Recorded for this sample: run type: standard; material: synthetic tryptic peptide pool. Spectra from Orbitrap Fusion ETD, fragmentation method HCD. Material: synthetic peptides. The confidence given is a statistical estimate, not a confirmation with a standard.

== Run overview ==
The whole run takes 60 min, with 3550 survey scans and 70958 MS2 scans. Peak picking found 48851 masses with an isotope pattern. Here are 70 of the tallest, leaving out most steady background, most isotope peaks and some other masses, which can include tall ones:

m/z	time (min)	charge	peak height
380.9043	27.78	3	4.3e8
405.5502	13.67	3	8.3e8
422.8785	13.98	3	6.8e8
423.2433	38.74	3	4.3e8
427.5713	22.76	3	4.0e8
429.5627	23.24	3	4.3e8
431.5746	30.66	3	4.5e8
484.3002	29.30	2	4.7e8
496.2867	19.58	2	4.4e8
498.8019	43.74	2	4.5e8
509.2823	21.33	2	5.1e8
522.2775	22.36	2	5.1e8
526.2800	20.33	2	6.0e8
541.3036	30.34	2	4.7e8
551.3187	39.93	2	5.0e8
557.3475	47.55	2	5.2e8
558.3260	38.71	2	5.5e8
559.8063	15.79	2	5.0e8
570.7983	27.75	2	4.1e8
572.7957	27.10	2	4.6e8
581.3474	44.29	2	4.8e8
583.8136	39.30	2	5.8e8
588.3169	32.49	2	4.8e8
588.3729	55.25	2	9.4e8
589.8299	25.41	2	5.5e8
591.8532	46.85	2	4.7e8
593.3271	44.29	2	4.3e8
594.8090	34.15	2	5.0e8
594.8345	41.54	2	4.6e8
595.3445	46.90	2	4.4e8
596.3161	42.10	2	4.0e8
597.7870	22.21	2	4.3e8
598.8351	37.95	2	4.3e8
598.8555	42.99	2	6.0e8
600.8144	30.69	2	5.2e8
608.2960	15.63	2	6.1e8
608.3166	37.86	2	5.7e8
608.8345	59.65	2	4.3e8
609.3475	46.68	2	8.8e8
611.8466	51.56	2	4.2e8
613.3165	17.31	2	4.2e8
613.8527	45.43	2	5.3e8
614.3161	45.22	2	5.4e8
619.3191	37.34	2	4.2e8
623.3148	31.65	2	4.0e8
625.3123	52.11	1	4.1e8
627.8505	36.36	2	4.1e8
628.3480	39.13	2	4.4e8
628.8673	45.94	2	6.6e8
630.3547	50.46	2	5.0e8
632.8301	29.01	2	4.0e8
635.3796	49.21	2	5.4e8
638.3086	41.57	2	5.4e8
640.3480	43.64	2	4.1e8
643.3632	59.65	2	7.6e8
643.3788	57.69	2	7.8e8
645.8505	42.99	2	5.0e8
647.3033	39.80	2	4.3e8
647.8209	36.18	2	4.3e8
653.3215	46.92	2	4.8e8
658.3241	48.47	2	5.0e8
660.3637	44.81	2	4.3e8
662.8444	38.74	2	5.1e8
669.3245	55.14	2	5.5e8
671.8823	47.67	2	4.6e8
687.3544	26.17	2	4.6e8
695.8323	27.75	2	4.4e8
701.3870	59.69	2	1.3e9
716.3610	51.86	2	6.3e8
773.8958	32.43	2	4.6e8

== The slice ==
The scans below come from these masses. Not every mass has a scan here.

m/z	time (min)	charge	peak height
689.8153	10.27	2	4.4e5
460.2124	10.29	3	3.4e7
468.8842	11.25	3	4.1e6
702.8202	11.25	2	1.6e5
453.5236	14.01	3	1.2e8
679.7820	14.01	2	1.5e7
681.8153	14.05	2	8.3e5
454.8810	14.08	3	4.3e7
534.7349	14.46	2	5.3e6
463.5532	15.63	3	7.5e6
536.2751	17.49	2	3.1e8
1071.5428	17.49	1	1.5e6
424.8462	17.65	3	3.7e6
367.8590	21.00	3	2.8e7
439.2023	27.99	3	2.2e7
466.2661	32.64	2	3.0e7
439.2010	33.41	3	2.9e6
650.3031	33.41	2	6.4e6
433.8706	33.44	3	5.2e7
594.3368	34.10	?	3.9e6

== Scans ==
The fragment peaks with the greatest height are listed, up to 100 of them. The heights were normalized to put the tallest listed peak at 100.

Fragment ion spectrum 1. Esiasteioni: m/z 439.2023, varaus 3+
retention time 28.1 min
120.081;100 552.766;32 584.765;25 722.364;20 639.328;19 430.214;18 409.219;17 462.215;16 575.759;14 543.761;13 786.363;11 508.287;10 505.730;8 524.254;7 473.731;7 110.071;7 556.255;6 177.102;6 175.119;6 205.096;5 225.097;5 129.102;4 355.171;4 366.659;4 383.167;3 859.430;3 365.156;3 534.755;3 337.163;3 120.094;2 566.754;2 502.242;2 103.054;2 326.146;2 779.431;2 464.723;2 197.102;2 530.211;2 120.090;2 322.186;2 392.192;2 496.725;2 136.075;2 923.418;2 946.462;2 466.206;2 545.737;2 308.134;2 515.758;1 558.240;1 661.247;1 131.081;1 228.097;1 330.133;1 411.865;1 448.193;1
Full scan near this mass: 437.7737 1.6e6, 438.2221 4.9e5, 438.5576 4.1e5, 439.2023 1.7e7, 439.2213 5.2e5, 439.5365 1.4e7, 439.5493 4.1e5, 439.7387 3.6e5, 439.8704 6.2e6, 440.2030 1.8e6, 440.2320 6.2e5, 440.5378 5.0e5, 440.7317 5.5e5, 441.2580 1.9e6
Ranking:
1) FGTSHM[Oxidation]MVSFR [0.95]
Annotated peaks: 175.119 -> y1+, 322.186 -> y2+, 409.219 -> y3+, 508.287 -> y4+, 639.328 -> y5+, 786.363 -> y6+, 923.418 -> y7+, 462.215 -> y7++, 505.730 -> y8++, 556.255 -> y9++, 584.765 -> y10++, 205.096 -> b2+, 392.192 -> y3-NH3+, 722.364 -> y6-CH4SO+, 859.430 -> y7-CH4SO+, 430.214 -> y7-CH4SO++, 946.462 -> y8-CH4SO+, 473.731 -> y8-CH4SO++, 496.725 -> y8-H2O++, 524.254 -> y9-CH4SO++, 552.766 -> y10-CH4SO++, 575.759 -> y10-H2O++, 330.133 -> b6-H2O++, 177.102 -> a2+, 197.102 -> int. SH-CO, 225.097 -> int. SH, 308.134 -> int. TSH-H2O, 326.146 -> int. TSH, 383.167 -> int. GTSH, 110.071 -> immonium H, 120.081 -> immonium F

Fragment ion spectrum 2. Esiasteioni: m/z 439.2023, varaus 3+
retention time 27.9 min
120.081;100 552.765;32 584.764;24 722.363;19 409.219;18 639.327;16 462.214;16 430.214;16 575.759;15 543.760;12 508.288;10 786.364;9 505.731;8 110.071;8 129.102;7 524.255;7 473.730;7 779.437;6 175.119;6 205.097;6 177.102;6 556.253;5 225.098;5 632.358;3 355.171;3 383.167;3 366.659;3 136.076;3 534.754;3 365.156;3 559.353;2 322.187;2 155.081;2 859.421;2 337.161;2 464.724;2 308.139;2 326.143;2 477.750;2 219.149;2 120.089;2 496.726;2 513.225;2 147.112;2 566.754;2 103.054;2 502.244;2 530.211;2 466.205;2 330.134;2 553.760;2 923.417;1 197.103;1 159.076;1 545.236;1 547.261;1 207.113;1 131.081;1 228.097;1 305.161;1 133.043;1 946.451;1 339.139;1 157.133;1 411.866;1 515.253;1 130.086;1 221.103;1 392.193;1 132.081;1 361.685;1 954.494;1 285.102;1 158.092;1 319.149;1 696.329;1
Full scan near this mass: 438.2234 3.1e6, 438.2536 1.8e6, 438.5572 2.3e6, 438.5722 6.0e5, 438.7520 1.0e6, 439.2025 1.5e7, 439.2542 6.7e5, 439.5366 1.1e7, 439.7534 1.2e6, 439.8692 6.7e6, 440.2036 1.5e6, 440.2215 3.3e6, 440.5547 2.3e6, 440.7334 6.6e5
Same precursor as scan 1 and at about the same time. Shared peaks include that scan's y4+, y5+, y6+, y7+, y7++, y8++, y9++ and y10++.
Ranking:
1) FGTSHM[Oxidation]MVSFR [0.98]
Annotated peaks: 175.119 -> y1+, 322.187 -> y2+, 409.219 -> y3+, 508.288 -> y4+, 639.327 -> y5+, 786.364 -> y6+, 923.417 -> y7+, 462.214 -> y7++, 505.731 -> y8++, 556.253 -> y9++, 584.764 -> y10++, 205.097 -> b2+, 339.139 -> b6++, 158.092 -> y1-NH3+, 305.161 -> y2-NH3+, 392.193 -> y3-NH3+, 722.363 -> y6-CH4SO+, 859.421 -> y7-CH4SO+, 430.214 -> y7-CH4SO++, 946.451 -> y8-CH4SO+, 473.730 -> y8-CH4SO++, 496.726 -> y8-H2O++, 524.255 -> y9-CH4SO++, 552.765 -> y10-CH4SO++, 575.759 -> y10-H2O++, 330.134 -> b6-H2O++, 177.102 -> a2+, 131.081 -> int. GT-CO, 159.076 -> int. GT, 197.103 -> int. SH-CO, 225.098 -> int. SH, 285.102 -> int. HM[Oxidation], 308.139 -> int. TSH-H2O, 326.143 -> int. TSH, 383.167 -> int. GTSH, 110.071 -> immonium H, 120.081 -> immonium F

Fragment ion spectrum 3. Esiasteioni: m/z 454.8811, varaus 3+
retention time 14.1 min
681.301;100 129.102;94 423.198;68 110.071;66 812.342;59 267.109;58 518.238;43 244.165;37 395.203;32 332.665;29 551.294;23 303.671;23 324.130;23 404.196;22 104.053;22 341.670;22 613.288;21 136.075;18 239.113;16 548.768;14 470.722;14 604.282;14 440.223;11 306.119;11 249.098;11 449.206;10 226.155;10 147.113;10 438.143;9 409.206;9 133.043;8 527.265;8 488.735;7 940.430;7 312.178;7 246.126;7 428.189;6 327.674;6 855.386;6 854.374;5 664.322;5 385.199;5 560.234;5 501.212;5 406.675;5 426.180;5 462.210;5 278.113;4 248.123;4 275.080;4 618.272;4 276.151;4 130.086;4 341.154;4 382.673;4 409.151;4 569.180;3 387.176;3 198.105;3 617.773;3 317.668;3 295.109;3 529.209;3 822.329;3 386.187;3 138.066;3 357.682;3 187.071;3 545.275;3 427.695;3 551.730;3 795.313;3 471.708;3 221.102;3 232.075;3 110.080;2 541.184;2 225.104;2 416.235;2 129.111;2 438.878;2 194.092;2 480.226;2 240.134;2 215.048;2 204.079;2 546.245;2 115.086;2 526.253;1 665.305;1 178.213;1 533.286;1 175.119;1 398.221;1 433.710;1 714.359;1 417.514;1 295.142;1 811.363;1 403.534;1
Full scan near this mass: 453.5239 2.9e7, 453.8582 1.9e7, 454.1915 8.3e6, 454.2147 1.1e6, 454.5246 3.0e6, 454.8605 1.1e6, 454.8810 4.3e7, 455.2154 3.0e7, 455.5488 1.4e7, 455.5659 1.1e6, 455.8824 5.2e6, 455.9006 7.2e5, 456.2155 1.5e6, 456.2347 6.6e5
Ranking:
1) HEGVKMYNC[Carbamidomethyl]PK [0.99]
Annotated peaks: 147.113 -> y1+, 244.165 -> y2+, 404.196 -> y3+, 518.238 -> y4+, 681.301 -> y5+, 341.154 -> y5++, 812.342 -> y6+, 406.675 -> y6++, 940.430 -> y7+, 470.722 -> y7++, 548.768 -> y9++, 613.288 -> y10++, 267.109 -> b2+, 324.130 -> b3+, 423.198 -> b4+, 551.294 -> b5+, 276.151 -> b5++, 341.670 -> b6++, 480.226 -> b8++, 560.234 -> b9++, 129.102 -> y1-H2O+, 130.086 -> y1-NH3+, 226.155 -> y2-H2O+, 386.187 -> y3-H2O+, 501.212 -> y4-NH3+, 795.313 -> y6-NH3+, 462.210 -> y7-NH3++, 604.282 -> y10-H2O++, 249.098 -> b2-H2O+, 306.119 -> b3-H2O+, 533.286 -> b5-H2O+, 664.322 -> b6-H2O+, 665.305 -> b6-NH3+, 332.665 -> b6-H2O++, 471.708 -> b8-NH3++, 551.730 -> b9-NH3++, 239.113 -> a2+, 395.203 -> a4+, 449.206 -> parent-NH3+++, 187.071 -> int. EG, 275.080 -> int. NC[Carbamidomethyl], 278.113 -> int. YN, 295.109 -> int. MY, 409.151 -> int. MYN, 416.235 -> int. GVKM, 438.143 -> int. YNC[Carbamidomethyl], 569.180 -> int. MYNC[Carbamidomethyl], 104.053 -> immonium M, 110.071 -> immonium H, 133.043 -> immonium C(cam), 136.075 -> immonium Y

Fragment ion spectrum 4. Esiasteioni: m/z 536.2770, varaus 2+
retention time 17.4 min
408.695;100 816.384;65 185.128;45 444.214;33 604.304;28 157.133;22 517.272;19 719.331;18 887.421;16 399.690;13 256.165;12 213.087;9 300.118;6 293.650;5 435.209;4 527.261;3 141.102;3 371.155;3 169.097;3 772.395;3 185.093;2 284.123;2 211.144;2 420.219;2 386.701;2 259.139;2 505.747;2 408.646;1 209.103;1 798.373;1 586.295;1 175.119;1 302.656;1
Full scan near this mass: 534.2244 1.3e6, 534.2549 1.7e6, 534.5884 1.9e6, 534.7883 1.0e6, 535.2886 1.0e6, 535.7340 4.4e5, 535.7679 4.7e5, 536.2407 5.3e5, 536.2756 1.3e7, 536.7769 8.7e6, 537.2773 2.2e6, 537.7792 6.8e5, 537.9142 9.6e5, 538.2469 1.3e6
Ranking:
1) ALAPDSPSASR [0.99]
Annotated peaks: 175.119 -> y1+, 420.219 -> y4+, 517.272 -> y5+, 259.139 -> y5++, 604.304 -> y6+, 302.656 -> y6++, 719.331 -> y7+, 816.384 -> y8+, 408.695 -> y8++, 887.421 -> y9+, 444.214 -> y9++, 185.128 -> b2+, 256.165 -> b3+, 586.295 -> y6-H2O+, 293.650 -> y6-H2O++, 798.373 -> y8-H2O+, 399.690 -> y8-H2O++, 435.209 -> y9-H2O++, 157.133 -> a2+, 141.102 -> int. AP-CO, 169.097 -> int. AP, 185.093 -> int. SP, 213.087 -> int. PD, 284.123 -> int. APD, 300.118 -> int. PDS, 371.155 -> int. APDS

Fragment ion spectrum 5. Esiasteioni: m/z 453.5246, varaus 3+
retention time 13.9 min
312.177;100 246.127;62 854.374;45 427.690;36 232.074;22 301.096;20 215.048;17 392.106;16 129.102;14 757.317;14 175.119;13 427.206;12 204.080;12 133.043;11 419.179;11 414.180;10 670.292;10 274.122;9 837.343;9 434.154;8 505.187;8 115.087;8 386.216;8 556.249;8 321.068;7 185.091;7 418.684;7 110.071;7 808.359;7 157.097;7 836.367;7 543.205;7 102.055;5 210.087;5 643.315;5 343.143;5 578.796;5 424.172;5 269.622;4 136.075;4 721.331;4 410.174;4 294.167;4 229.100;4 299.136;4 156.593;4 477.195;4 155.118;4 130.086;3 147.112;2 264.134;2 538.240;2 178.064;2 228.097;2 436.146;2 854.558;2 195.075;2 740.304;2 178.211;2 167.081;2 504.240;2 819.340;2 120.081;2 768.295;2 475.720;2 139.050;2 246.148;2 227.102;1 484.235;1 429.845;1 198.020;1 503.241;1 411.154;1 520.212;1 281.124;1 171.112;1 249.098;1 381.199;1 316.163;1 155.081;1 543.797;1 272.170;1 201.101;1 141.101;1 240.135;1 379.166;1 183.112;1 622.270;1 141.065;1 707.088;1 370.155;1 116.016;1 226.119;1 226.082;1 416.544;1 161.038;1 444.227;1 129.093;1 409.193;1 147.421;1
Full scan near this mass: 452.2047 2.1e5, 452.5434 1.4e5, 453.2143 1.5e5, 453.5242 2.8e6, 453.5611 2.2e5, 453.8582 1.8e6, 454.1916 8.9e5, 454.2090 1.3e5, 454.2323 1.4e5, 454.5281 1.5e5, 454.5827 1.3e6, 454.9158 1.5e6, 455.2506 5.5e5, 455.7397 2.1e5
Ranking:
1) AC[Carbamidomethyl]C[Carbamidomethyl]IPSNEDHR [0.99]
Annotated peaks: 175.119 -> y1+, 312.177 -> y2+, 156.593 -> y2++, 427.206 -> y3+, 556.249 -> y4+, 670.292 -> y5+, 757.317 -> y6+, 379.166 -> y6++, 854.374 -> y7+, 427.690 -> y7++, 484.235 -> y8++, 429.845 -> y10+++, 232.074 -> b2+, 392.106 -> b3+, 505.187 -> b4+, 294.167 -> y2-H2O+, 409.193 -> y3-H2O+, 410.174 -> y3-NH3+, 538.240 -> y4-H2O+, 269.622 -> y4-H2O++, 740.304 -> y6-NH3+, 370.155 -> y6-H2O++, 836.367 -> y7-H2O+, 837.343 -> y7-NH3+, 418.684 -> y7-H2O++, 419.179 -> y7-NH3++, 475.720 -> y8-NH3++, 204.080 -> a2+, 477.195 -> a4+, 157.097 -> int. PS-CO, 167.081 -> int. PS-H2O, 185.091 -> int. PS, 246.127 -> int. C[Carbamidomethyl]I-CO, 274.122 -> int. C[Carbamidomethyl]I, 281.124 -> int. PSN-H2O, 299.136 -> int. PSN, 321.068 -> int. C[Carbamidomethyl]C[Carbamidomethyl], 434.154 -> int. C[Carbamidomethyl]C[Carbamidomethyl]I, 543.205 -> int. PSNED, 102.055 -> immonium E, 110.071 -> immonium H, 133.043 -> immonium C(cam)

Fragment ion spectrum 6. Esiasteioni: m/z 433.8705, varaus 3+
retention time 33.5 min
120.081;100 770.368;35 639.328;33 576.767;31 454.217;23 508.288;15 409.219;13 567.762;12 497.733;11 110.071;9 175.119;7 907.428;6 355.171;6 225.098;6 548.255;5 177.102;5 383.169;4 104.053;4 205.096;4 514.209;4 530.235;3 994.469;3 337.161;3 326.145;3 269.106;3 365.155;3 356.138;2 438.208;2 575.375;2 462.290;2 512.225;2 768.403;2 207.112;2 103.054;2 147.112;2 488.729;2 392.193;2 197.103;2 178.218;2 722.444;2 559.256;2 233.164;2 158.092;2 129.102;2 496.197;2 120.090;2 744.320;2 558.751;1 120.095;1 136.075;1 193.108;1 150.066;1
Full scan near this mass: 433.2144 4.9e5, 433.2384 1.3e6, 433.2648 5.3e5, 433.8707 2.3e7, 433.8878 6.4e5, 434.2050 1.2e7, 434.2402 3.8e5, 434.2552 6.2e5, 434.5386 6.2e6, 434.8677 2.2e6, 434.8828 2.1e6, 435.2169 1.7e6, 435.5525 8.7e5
Compared with scan 1, the neutral mass is about 16.00 Da lighter. The peaks in common include that scan's b2+, y1+, y3+, y4+ and y5+. Shifted by that mass, divided by the ion's charge: that scan's y6+ to 770.368, y7+ to 907.428, y7++ to 454.217, y8++ to 497.733, y9++ to 548.255.
Ranking:
1) FGTSHMMVSFR [0.99]
Annotated peaks: 175.119 -> y1+, 409.219 -> y3+, 508.288 -> y4+, 639.328 -> y5+, 770.368 -> y6+, 907.428 -> y7+, 454.217 -> y7++, 497.733 -> y8++, 548.255 -> y9++, 576.767 -> y10++, 205.096 -> b2+, 530.235 -> b5+, 158.092 -> y1-NH3+, 392.193 -> y3-NH3+, 488.729 -> y8-H2O++, 567.762 -> y10-H2O++, 512.225 -> b5-H2O+, 177.102 -> a2+, 197.103 -> int. SH-CO, 225.098 -> int. SH, 269.106 -> int. HM, 326.145 -> int. TSH, 356.138 -> int. SHM, 383.169 -> int. GTSH, 104.053 -> immonium M, 110.071 -> immonium H, 120.081 -> immonium F

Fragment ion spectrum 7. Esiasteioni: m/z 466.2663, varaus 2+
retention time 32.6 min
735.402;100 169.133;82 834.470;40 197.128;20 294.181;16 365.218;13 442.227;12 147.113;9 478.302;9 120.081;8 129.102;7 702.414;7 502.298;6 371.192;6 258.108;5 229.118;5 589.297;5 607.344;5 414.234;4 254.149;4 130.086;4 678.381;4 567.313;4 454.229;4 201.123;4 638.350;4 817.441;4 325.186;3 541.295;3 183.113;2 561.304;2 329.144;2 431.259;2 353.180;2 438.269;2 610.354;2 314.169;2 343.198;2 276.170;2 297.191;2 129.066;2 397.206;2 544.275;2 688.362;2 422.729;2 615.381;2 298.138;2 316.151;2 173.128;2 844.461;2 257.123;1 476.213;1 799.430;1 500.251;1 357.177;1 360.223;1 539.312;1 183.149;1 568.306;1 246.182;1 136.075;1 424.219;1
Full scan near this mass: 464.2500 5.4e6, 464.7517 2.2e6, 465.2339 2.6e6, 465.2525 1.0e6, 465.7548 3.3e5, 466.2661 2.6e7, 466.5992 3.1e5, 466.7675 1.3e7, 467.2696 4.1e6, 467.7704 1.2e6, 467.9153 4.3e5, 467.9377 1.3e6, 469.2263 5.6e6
Ranking:
1) PVGAELAFK [0.99]
Annotated peaks: 147.113 -> y1+, 294.181 -> y2+, 365.218 -> y3+, 478.302 -> y4+, 607.344 -> y5+, 678.381 -> y6+, 735.402 -> y7+, 834.470 -> y8+, 197.128 -> b2+, 254.149 -> b3+, 325.186 -> b4+, 454.229 -> b5+, 567.313 -> b6+, 638.350 -> b7+, 129.102 -> y1-H2O+, 130.086 -> y1-NH3+, 276.170 -> y2-H2O+, 817.441 -> y8-NH3+, 169.133 -> a2+, 297.191 -> a4+, 539.312 -> a6+, 610.354 -> a7+, 129.066 -> int. GA, 258.108 -> int. GAE, 314.169 -> int. AEL, 357.177 -> int. VGAE, 371.192 -> int. GAEL, 120.081 -> immonium F

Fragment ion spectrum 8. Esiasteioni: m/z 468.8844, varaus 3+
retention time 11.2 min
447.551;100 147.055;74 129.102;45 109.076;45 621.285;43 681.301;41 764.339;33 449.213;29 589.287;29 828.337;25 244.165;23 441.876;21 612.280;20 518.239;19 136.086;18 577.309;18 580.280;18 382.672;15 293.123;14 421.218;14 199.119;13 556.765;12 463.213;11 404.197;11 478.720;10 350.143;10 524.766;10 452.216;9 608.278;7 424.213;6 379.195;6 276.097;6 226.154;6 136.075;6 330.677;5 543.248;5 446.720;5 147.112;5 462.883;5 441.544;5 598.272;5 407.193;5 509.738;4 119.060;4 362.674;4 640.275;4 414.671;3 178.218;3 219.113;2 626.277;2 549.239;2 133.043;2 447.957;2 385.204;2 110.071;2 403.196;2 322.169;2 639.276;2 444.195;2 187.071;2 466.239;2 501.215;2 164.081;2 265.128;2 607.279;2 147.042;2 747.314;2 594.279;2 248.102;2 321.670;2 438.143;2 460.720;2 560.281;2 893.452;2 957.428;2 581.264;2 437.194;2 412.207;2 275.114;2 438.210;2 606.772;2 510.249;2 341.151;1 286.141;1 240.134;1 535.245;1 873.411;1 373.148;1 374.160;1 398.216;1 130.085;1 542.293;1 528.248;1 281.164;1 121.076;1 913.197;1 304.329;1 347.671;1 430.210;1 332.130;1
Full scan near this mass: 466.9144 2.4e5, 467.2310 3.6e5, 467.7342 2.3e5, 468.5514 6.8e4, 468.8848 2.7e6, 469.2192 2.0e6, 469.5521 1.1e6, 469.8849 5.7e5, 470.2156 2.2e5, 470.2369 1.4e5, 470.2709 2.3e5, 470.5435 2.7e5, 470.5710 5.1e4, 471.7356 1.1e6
Relative to scan 3, the neutral mass is about 42.01 Da heavier. Shared peaks include that scan's y1+, y2+, y3+, y4+, y5+ and y5++. Moved by the same mass, divided by the ion's charge: that scan's b6++ to 362.674.
Ranking:
1) [Delta:H(2)C(2)]-HEGVKM[Oxidation]YNC[Carbamidomethyl]PK [0.85]
Annotated peaks: 147.112 -> y1+, 244.165 -> y2+, 404.197 -> y3+, 518.239 -> y4+, 681.301 -> y5+, 341.151 -> y5++, 828.337 -> y6+, 414.671 -> y6++, 478.720 -> y7++, 528.248 -> y8++, 556.765 -> y9++, 621.285 -> y10++, 164.081 -> b1+, 293.123 -> b2+, 350.143 -> b3+, 449.213 -> b4+, 577.309 -> b5+, 362.674 -> b6++, 129.102 -> y1-H2O+, 130.085 -> y1-NH3+, 226.154 -> y2-H2O+, 764.339 -> y6-CH4SO+, 382.672 -> y6-CH4SO++, 446.720 -> y7-CH4SO++, 524.766 -> y9-CH4SO++, 589.287 -> y10-CH4SO++, 612.280 -> y10-H2O++, 275.114 -> b2-H2O+, 332.130 -> b3-H2O+, 560.281 -> b5-NH3+, 136.086 -> a1+, 265.128 -> a2+, 421.218 -> a4+, 447.551 -> parent-CH4SO+++, 462.883 -> parent-H2O+++, 463.213 -> parent-NH3+++, 286.141 -> int. EGV, 438.143 -> int. YNC[Carbamidomethyl], 110.071 -> immonium H, 133.043 -> immonium C(cam), 136.075 -> immonium Y

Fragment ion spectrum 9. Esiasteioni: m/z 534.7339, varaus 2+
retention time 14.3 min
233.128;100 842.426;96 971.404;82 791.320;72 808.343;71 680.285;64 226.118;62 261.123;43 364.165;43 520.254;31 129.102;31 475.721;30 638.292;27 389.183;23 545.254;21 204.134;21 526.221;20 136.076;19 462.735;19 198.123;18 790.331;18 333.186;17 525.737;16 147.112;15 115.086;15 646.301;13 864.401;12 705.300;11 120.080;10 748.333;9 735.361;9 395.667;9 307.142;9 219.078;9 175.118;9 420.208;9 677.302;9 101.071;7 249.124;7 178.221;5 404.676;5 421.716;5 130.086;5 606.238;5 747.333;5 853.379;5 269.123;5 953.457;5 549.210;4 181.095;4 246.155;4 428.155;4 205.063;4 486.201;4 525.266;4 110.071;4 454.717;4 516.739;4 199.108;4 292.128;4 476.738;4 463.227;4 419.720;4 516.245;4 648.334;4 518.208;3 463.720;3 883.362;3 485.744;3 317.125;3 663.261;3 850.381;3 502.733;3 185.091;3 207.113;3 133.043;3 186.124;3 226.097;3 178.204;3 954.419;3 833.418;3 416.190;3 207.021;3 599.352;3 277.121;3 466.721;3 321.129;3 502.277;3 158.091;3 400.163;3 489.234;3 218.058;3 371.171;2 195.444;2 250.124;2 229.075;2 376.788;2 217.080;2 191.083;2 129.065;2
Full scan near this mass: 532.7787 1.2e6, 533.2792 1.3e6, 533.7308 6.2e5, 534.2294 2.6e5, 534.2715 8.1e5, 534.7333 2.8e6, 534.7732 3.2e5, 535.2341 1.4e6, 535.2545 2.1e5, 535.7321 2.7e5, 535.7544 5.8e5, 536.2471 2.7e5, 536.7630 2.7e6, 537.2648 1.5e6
Ranking:
1) PYQC[Carbamidomethyl]GVC[Carbamidomethyl]GK [0.99]
Annotated peaks: 147.112 -> y1+, 204.134 -> y2+, 364.165 -> y3+, 463.227 -> y4+, 520.254 -> y5+, 680.285 -> y6+, 808.343 -> y7+, 404.676 -> y7++, 971.404 -> y8+, 486.201 -> y8++, 261.123 -> b2+, 389.183 -> b3+, 549.210 -> b4+, 606.238 -> b5+, 705.300 -> b6+, 129.102 -> y1-H2O+, 130.086 -> y1-NH3+, 186.124 -> y2-H2O+, 663.261 -> y6-NH3+, 791.320 -> y7-NH3+, 371.171 -> b3-H2O+, 233.128 -> a2+, 677.302 -> a6+, 526.221 -> parent-NH3++, 218.058 -> int. C[Carbamidomethyl]G, 292.128 -> int. YQ, 317.125 -> int. C[Carbamidomethyl]GV, 101.071 -> immonium Q, 133.043 -> immonium C(cam), 136.076 -> immonium Y

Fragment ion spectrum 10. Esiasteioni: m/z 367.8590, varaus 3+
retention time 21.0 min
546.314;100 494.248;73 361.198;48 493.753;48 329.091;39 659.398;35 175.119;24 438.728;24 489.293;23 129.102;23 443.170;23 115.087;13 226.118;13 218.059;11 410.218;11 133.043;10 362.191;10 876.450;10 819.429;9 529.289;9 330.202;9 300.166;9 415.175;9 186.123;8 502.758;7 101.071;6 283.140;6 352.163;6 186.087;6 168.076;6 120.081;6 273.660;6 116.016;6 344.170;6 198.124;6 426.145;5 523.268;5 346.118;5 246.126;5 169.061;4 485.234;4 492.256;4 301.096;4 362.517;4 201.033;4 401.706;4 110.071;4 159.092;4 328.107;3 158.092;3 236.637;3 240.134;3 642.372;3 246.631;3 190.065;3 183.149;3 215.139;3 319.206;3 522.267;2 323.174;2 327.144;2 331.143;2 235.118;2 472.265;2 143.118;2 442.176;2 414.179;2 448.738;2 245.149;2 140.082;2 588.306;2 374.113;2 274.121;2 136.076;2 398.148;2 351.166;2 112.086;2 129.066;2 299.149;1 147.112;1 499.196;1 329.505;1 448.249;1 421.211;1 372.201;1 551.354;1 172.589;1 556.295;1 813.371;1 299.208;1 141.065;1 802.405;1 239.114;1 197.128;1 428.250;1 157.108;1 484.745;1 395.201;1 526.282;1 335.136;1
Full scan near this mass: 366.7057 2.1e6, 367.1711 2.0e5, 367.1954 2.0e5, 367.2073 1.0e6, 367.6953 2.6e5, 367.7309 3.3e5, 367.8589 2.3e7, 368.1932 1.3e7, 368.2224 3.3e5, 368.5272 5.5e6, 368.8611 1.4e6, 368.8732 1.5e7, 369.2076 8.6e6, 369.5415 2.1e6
Ranking:
1) PQGC[Carbamidomethyl]LGKWR [0.99]
Annotated peaks: 175.119 -> y1+, 361.198 -> y2+, 489.293 -> y3+, 245.149 -> y3++, 546.314 -> y4+, 273.660 -> y4++, 659.398 -> y5+, 330.202 -> y5++, 819.429 -> y6+, 410.218 -> y6++, 876.450 -> y7+, 438.728 -> y7++, 502.758 -> y8++, 226.118 -> b2+, 283.140 -> b3+, 443.170 -> b4+, 157.108 -> y1-H2O+, 158.092 -> y1-NH3+, 344.170 -> y2-NH3+, 172.589 -> y2-NH3++, 472.265 -> y3-NH3+, 236.637 -> y3-NH3++, 529.289 -> y4-NH3+, 642.372 -> y5-NH3+, 802.405 -> y6-NH3+, 401.706 -> y6-NH3++, 494.248 -> y8-NH3++, 426.145 -> b4-NH3+, 198.124 -> a2+, 415.175 -> a4+, 186.087 -> int. QG, 186.123 -> int. GK, 190.065 -> int. GC[Carbamidomethyl]-CO, 218.059 -> int. GC[Carbamidomethyl], 246.126 -> int. C[Carbamidomethyl]L-CO, 274.121 -> int. C[Carbamidomethyl]L, 299.208 -> int. LGK, 331.143 -> int. GC[Carbamidomethyl]L, 346.118 -> int. QGC[Carbamidomethyl], 372.201 -> int. GKW, 101.071 -> immonium Q, 112.086 -> immonium R-NH3, 133.043 -> immonium C(cam), 159.092 -> immonium W

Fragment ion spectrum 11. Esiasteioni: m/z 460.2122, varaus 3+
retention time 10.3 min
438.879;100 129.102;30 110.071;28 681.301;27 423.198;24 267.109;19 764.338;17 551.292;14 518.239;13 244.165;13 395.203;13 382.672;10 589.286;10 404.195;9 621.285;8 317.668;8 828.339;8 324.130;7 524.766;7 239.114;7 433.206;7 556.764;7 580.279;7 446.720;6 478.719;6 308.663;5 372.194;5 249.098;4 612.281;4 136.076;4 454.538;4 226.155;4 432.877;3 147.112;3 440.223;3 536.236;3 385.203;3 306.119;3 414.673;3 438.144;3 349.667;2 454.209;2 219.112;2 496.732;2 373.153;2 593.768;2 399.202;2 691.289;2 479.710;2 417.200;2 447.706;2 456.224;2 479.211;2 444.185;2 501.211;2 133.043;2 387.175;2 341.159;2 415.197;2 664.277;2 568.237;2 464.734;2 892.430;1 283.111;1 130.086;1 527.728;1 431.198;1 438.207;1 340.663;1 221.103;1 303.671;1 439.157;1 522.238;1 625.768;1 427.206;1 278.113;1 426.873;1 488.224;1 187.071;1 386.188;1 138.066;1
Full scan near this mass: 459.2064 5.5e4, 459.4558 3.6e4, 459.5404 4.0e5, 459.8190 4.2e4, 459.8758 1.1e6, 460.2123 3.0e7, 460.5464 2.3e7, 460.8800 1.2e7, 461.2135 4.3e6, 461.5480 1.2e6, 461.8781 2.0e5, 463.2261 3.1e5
Relative to scan 3, the neutral mass is about 15.99 Da heavier. Recurring here: that scan's b3+, b4+, b5+, y1+, y2+, y3+, y4+ and y5+. Moved by the same mass, divided by the ion's charge: that scan's b6++ to 349.667, b8++ to 488.224, b9++ to 568.237, y6+ to 828.339, y6++ to 414.673.
Ranking:
1) HEGVKM[Oxidation]YNC[Carbamidomethyl]PK [0.99]
Annotated peaks: 147.112 -> y1+, 244.165 -> y2+, 404.195 -> y3+, 518.239 -> y4+, 681.301 -> y5+, 828.339 -> y6+, 414.673 -> y6++, 478.719 -> y7++, 556.764 -> y9++, 621.285 -> y10++, 267.109 -> b2+, 324.130 -> b3+, 423.198 -> b4+, 551.292 -> b5+, 349.667 -> b6++, 431.198 -> b7++, 488.224 -> b8++, 568.237 -> b9++, 129.102 -> y1-H2O+, 130.086 -> y1-NH3+, 226.155 -> y2-H2O+, 386.188 -> y3-H2O+, 501.211 -> y4-NH3+, 664.277 -> y5-NH3+, 764.338 -> y6-CH4SO+, 382.672 -> y6-CH4SO++, 892.430 -> y7-CH4SO+, 446.720 -> y7-CH4SO++, 524.766 -> y9-CH4SO++, 589.286 -> y10-CH4SO++, 612.281 -> y10-H2O++, 249.098 -> b2-H2O+, 306.119 -> b3-H2O+, 340.663 -> b6-H2O++, 479.211 -> b8-H2O++, 479.710 -> b8-NH3++, 239.114 -> a2+, 395.203 -> a4+, 438.879 -> parent-CH4SO+++, 454.209 -> parent-H2O+++, 454.538 -> parent-NH3+++, 187.071 -> int. EG, 278.113 -> int. YN, 438.144 -> int. YNC[Carbamidomethyl], 110.071 -> immonium H, 133.043 -> immonium C(cam), 136.076 -> immonium Y

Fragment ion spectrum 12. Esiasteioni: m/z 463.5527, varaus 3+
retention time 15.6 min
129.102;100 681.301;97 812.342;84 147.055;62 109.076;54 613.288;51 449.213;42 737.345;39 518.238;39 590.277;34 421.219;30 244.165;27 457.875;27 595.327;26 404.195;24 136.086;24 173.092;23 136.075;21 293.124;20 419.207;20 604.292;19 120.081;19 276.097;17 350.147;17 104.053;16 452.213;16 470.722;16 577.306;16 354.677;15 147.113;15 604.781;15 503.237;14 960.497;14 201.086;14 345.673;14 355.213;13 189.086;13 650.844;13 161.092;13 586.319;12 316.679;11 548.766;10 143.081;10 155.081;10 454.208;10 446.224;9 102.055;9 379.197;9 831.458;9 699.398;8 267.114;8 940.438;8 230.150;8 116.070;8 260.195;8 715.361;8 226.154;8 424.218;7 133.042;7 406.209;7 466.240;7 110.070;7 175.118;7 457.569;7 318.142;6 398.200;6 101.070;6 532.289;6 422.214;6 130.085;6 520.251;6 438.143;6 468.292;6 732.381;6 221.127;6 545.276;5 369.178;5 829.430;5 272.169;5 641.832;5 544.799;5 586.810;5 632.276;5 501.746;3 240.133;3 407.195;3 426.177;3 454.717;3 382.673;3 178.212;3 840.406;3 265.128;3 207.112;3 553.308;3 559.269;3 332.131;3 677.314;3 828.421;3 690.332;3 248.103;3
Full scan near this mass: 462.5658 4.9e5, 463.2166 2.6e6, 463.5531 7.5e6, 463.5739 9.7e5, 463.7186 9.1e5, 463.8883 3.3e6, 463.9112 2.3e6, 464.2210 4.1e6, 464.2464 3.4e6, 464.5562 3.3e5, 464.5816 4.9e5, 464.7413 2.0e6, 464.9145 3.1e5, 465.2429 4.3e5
Against scan 8, this peptide measures about 16.00 Da lighter. Shared peaks include scan 8's b3+, b4+, b5+, y1+, y2+, y3+, y4+ and y5+. Shifted by that mass, divided by the ion's charge: that scan's b6++ to 354.677, y6+ to 812.342, y7++ to 470.722, y8++ to 520.251, y9++ to 548.766.
Ranking:
1) [Delta:H(2)C(2)]-HEGVKMYNC[Carbamidomethyl]PK [0.85]
Annotated peaks: 147.113 -> y1+, 244.165 -> y2+, 404.195 -> y3+, 518.238 -> y4+, 681.301 -> y5+, 812.342 -> y6+, 940.438 -> y7+, 470.722 -> y7++, 520.251 -> y8++, 548.766 -> y9++, 613.288 -> y10++, 293.124 -> b2+, 350.147 -> b3+, 449.213 -> b4+, 577.306 -> b5+, 354.677 -> b6++, 129.102 -> y1-H2O+, 130.085 -> y1-NH3+, 226.154 -> y2-H2O+, 332.131 -> b3-H2O+, 690.332 -> b6-H2O+, 345.673 -> b6-H2O++, 136.086 -> a1+, 265.128 -> a2+, 421.219 -> a4+, 457.875 -> parent-NH3+++, 438.143 -> int. YNC[Carbamidomethyl], 102.055 -> immonium E, 104.053 -> immonium M, 110.070 -> immonium H, 133.042 -> immonium C(cam), 136.075 -> immonium Y

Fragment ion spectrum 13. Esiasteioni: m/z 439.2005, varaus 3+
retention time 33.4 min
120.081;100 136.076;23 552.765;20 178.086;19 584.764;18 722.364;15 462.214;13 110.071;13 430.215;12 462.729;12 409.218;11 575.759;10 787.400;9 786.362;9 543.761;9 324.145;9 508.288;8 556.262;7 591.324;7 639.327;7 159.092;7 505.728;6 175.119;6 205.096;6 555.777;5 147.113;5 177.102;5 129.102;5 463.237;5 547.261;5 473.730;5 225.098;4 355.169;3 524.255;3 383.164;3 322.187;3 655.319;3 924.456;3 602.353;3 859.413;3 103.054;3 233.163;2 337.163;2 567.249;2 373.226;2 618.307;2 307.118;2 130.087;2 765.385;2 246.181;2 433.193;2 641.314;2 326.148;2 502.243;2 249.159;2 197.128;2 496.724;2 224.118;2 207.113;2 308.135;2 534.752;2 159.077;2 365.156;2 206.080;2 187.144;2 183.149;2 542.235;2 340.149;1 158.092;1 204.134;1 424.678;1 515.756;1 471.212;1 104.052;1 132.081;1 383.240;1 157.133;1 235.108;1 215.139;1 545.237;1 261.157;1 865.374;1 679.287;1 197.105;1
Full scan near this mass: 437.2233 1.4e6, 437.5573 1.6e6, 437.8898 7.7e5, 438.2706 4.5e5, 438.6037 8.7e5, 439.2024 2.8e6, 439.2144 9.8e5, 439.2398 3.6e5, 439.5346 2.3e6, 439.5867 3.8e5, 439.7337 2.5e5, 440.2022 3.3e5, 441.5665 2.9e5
The same precursor as scan 1, but 5 min later. The peaks in common include that scan's y2+, y3+, y4+, y5+, y6+, y7++, y8++ and y10++.
Ranking:
1) FGTSHM[Oxidation]MVSFR [0.70]
2) FGTSHMM[Oxidation]VSFR [0.30]
Annotated peaks, taking the likeliest candidate: 175.119 -> y1+, 322.187 -> y2+, 409.218 -> y3+, 508.288 -> y4+, 639.327 -> y5+, 786.362 -> y6+, 462.214 -> y7++, 505.728 -> y8++, 584.764 -> y10++, 205.096 -> b2+, 158.092 -> y1-NH3+, 722.364 -> y6-CH4SO+, 859.413 -> y7-CH4SO+, 430.215 -> y7-CH4SO++, 473.730 -> y8-CH4SO++, 496.724 -> y8-H2O++, 552.765 -> y10-CH4SO++, 575.759 -> y10-H2O++, 177.102 -> a2+, 433.193 -> parent-H2O+++, 159.077 -> int. GT, 197.105 -> int. SH-CO, 207.113 -> int. SF-CO, 225.098 -> int. SH, 235.108 -> int. SF, 308.135 -> int. TSH-H2O, 326.148 -> int. TSH, 383.164 -> int. GTSH, 104.052 -> immonium M, 110.071 -> immonium H, 120.081 -> immonium F

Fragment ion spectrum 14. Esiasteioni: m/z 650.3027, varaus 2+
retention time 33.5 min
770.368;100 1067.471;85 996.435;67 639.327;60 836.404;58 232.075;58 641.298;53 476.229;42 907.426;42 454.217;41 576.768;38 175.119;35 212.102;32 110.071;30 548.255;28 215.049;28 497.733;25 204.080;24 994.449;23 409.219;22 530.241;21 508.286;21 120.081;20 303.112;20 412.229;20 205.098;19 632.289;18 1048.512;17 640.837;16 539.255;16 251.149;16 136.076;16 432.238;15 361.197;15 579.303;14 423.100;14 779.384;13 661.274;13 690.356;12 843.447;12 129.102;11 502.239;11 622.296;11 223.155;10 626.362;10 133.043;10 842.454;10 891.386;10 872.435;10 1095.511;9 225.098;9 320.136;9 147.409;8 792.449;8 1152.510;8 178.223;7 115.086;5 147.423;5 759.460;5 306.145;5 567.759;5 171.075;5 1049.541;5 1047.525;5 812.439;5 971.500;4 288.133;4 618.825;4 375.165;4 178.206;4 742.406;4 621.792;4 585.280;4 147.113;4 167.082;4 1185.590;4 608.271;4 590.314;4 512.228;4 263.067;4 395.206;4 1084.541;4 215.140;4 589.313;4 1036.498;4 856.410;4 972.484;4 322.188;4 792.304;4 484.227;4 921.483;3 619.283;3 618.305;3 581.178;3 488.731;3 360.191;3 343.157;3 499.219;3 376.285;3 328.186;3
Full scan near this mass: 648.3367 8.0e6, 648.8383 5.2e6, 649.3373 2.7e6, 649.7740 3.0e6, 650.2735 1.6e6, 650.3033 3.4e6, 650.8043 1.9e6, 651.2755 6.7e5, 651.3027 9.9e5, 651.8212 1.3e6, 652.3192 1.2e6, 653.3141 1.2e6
The same neutral mass as scan 6, in a different charge state and at about the same time. The peaks in common include scan 6's y4+, y5+, y6+, y7+, y7++, y8++, y9++ and y10++.
Ranking:
1) FGTSHMMVSFR [0.99]
Annotated peaks: 175.119 -> y1+, 322.188 -> y2+, 409.219 -> y3+, 508.286 -> y4+, 639.327 -> y5+, 770.368 -> y6+, 907.426 -> y7+, 454.217 -> y7++, 994.449 -> y8+, 497.733 -> y8++, 1095.511 -> y9+, 548.255 -> y9++, 576.768 -> y10++, 205.098 -> b2+, 306.145 -> b3+, 530.241 -> b5+, 661.274 -> b6+, 891.386 -> b8+, 622.296 -> y5-NH3+, 488.731 -> y8-H2O++, 539.255 -> y9-H2O++, 567.759 -> y10-H2O++, 288.133 -> b3-H2O+, 375.165 -> b4-H2O+, 512.228 -> b5-H2O+, 502.239 -> a5+, 641.298 -> parent-H2O++, 225.098 -> int. SH, 499.219 -> int. HMMV, 110.071 -> immonium H, 120.081 -> immonium F
Further peaks fit a co-eluting peptide: AC[Carbamidomethyl]AC[Carbamidomethyl]GEAFAWR/2 at m/z 649.77, with 232.075 -> b2+, 303.112 -> b3+, 361.197 -> y2+, 432.238 -> y3+, 579.303 -> y4+, 779.384 -> y6+, 836.404 -> y7+, 996.435 -> y8+, 1067.471 -> y9+

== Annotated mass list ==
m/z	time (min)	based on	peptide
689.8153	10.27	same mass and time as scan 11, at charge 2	HEGVKM[Oxidation]YNC[Carbamidomethyl]PK
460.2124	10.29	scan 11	HEGVKM[Oxidation]YNC[Carbamidomethyl]PK
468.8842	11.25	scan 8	[Delta:H(2)C(2)]-HEGVKM[Oxidation]YNC[Carbamidomethyl]PK
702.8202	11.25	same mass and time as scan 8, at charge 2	[Delta:H(2)C(2)]-HEGVKM[Oxidation]YNC[Carbamidomethyl]PK
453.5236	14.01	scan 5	AC[Carbamidomethyl]C[Carbamidomethyl]IPSNEDHR
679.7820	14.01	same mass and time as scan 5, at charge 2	AC[Carbamidomethyl]C[Carbamidomethyl]IPSNEDHR
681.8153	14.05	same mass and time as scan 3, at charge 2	HEGVKMYNC[Carbamidomethyl]PK
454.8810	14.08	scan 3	HEGVKMYNC[Carbamidomethyl]PK
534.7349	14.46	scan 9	PYQC[Carbamidomethyl]GVC[Carbamidomethyl]GK
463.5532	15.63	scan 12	[Delta:H(2)C(2)]-HEGVKMYNC[Carbamidomethyl]PK
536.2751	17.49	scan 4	ALAPDSPSASR
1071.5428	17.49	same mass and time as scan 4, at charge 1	ALAPDSPSASR
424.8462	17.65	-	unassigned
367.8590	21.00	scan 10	PQGC[Carbamidomethyl]LGKWR
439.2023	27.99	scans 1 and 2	FGTSHM[Oxidation]MVSFR
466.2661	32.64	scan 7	PVGAELAFK
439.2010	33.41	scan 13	FGTSHM[Oxidation]MVSFR (site uncertain)
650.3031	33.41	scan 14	FGTSHMMVSFR
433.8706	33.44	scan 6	FGTSHMMVSFR
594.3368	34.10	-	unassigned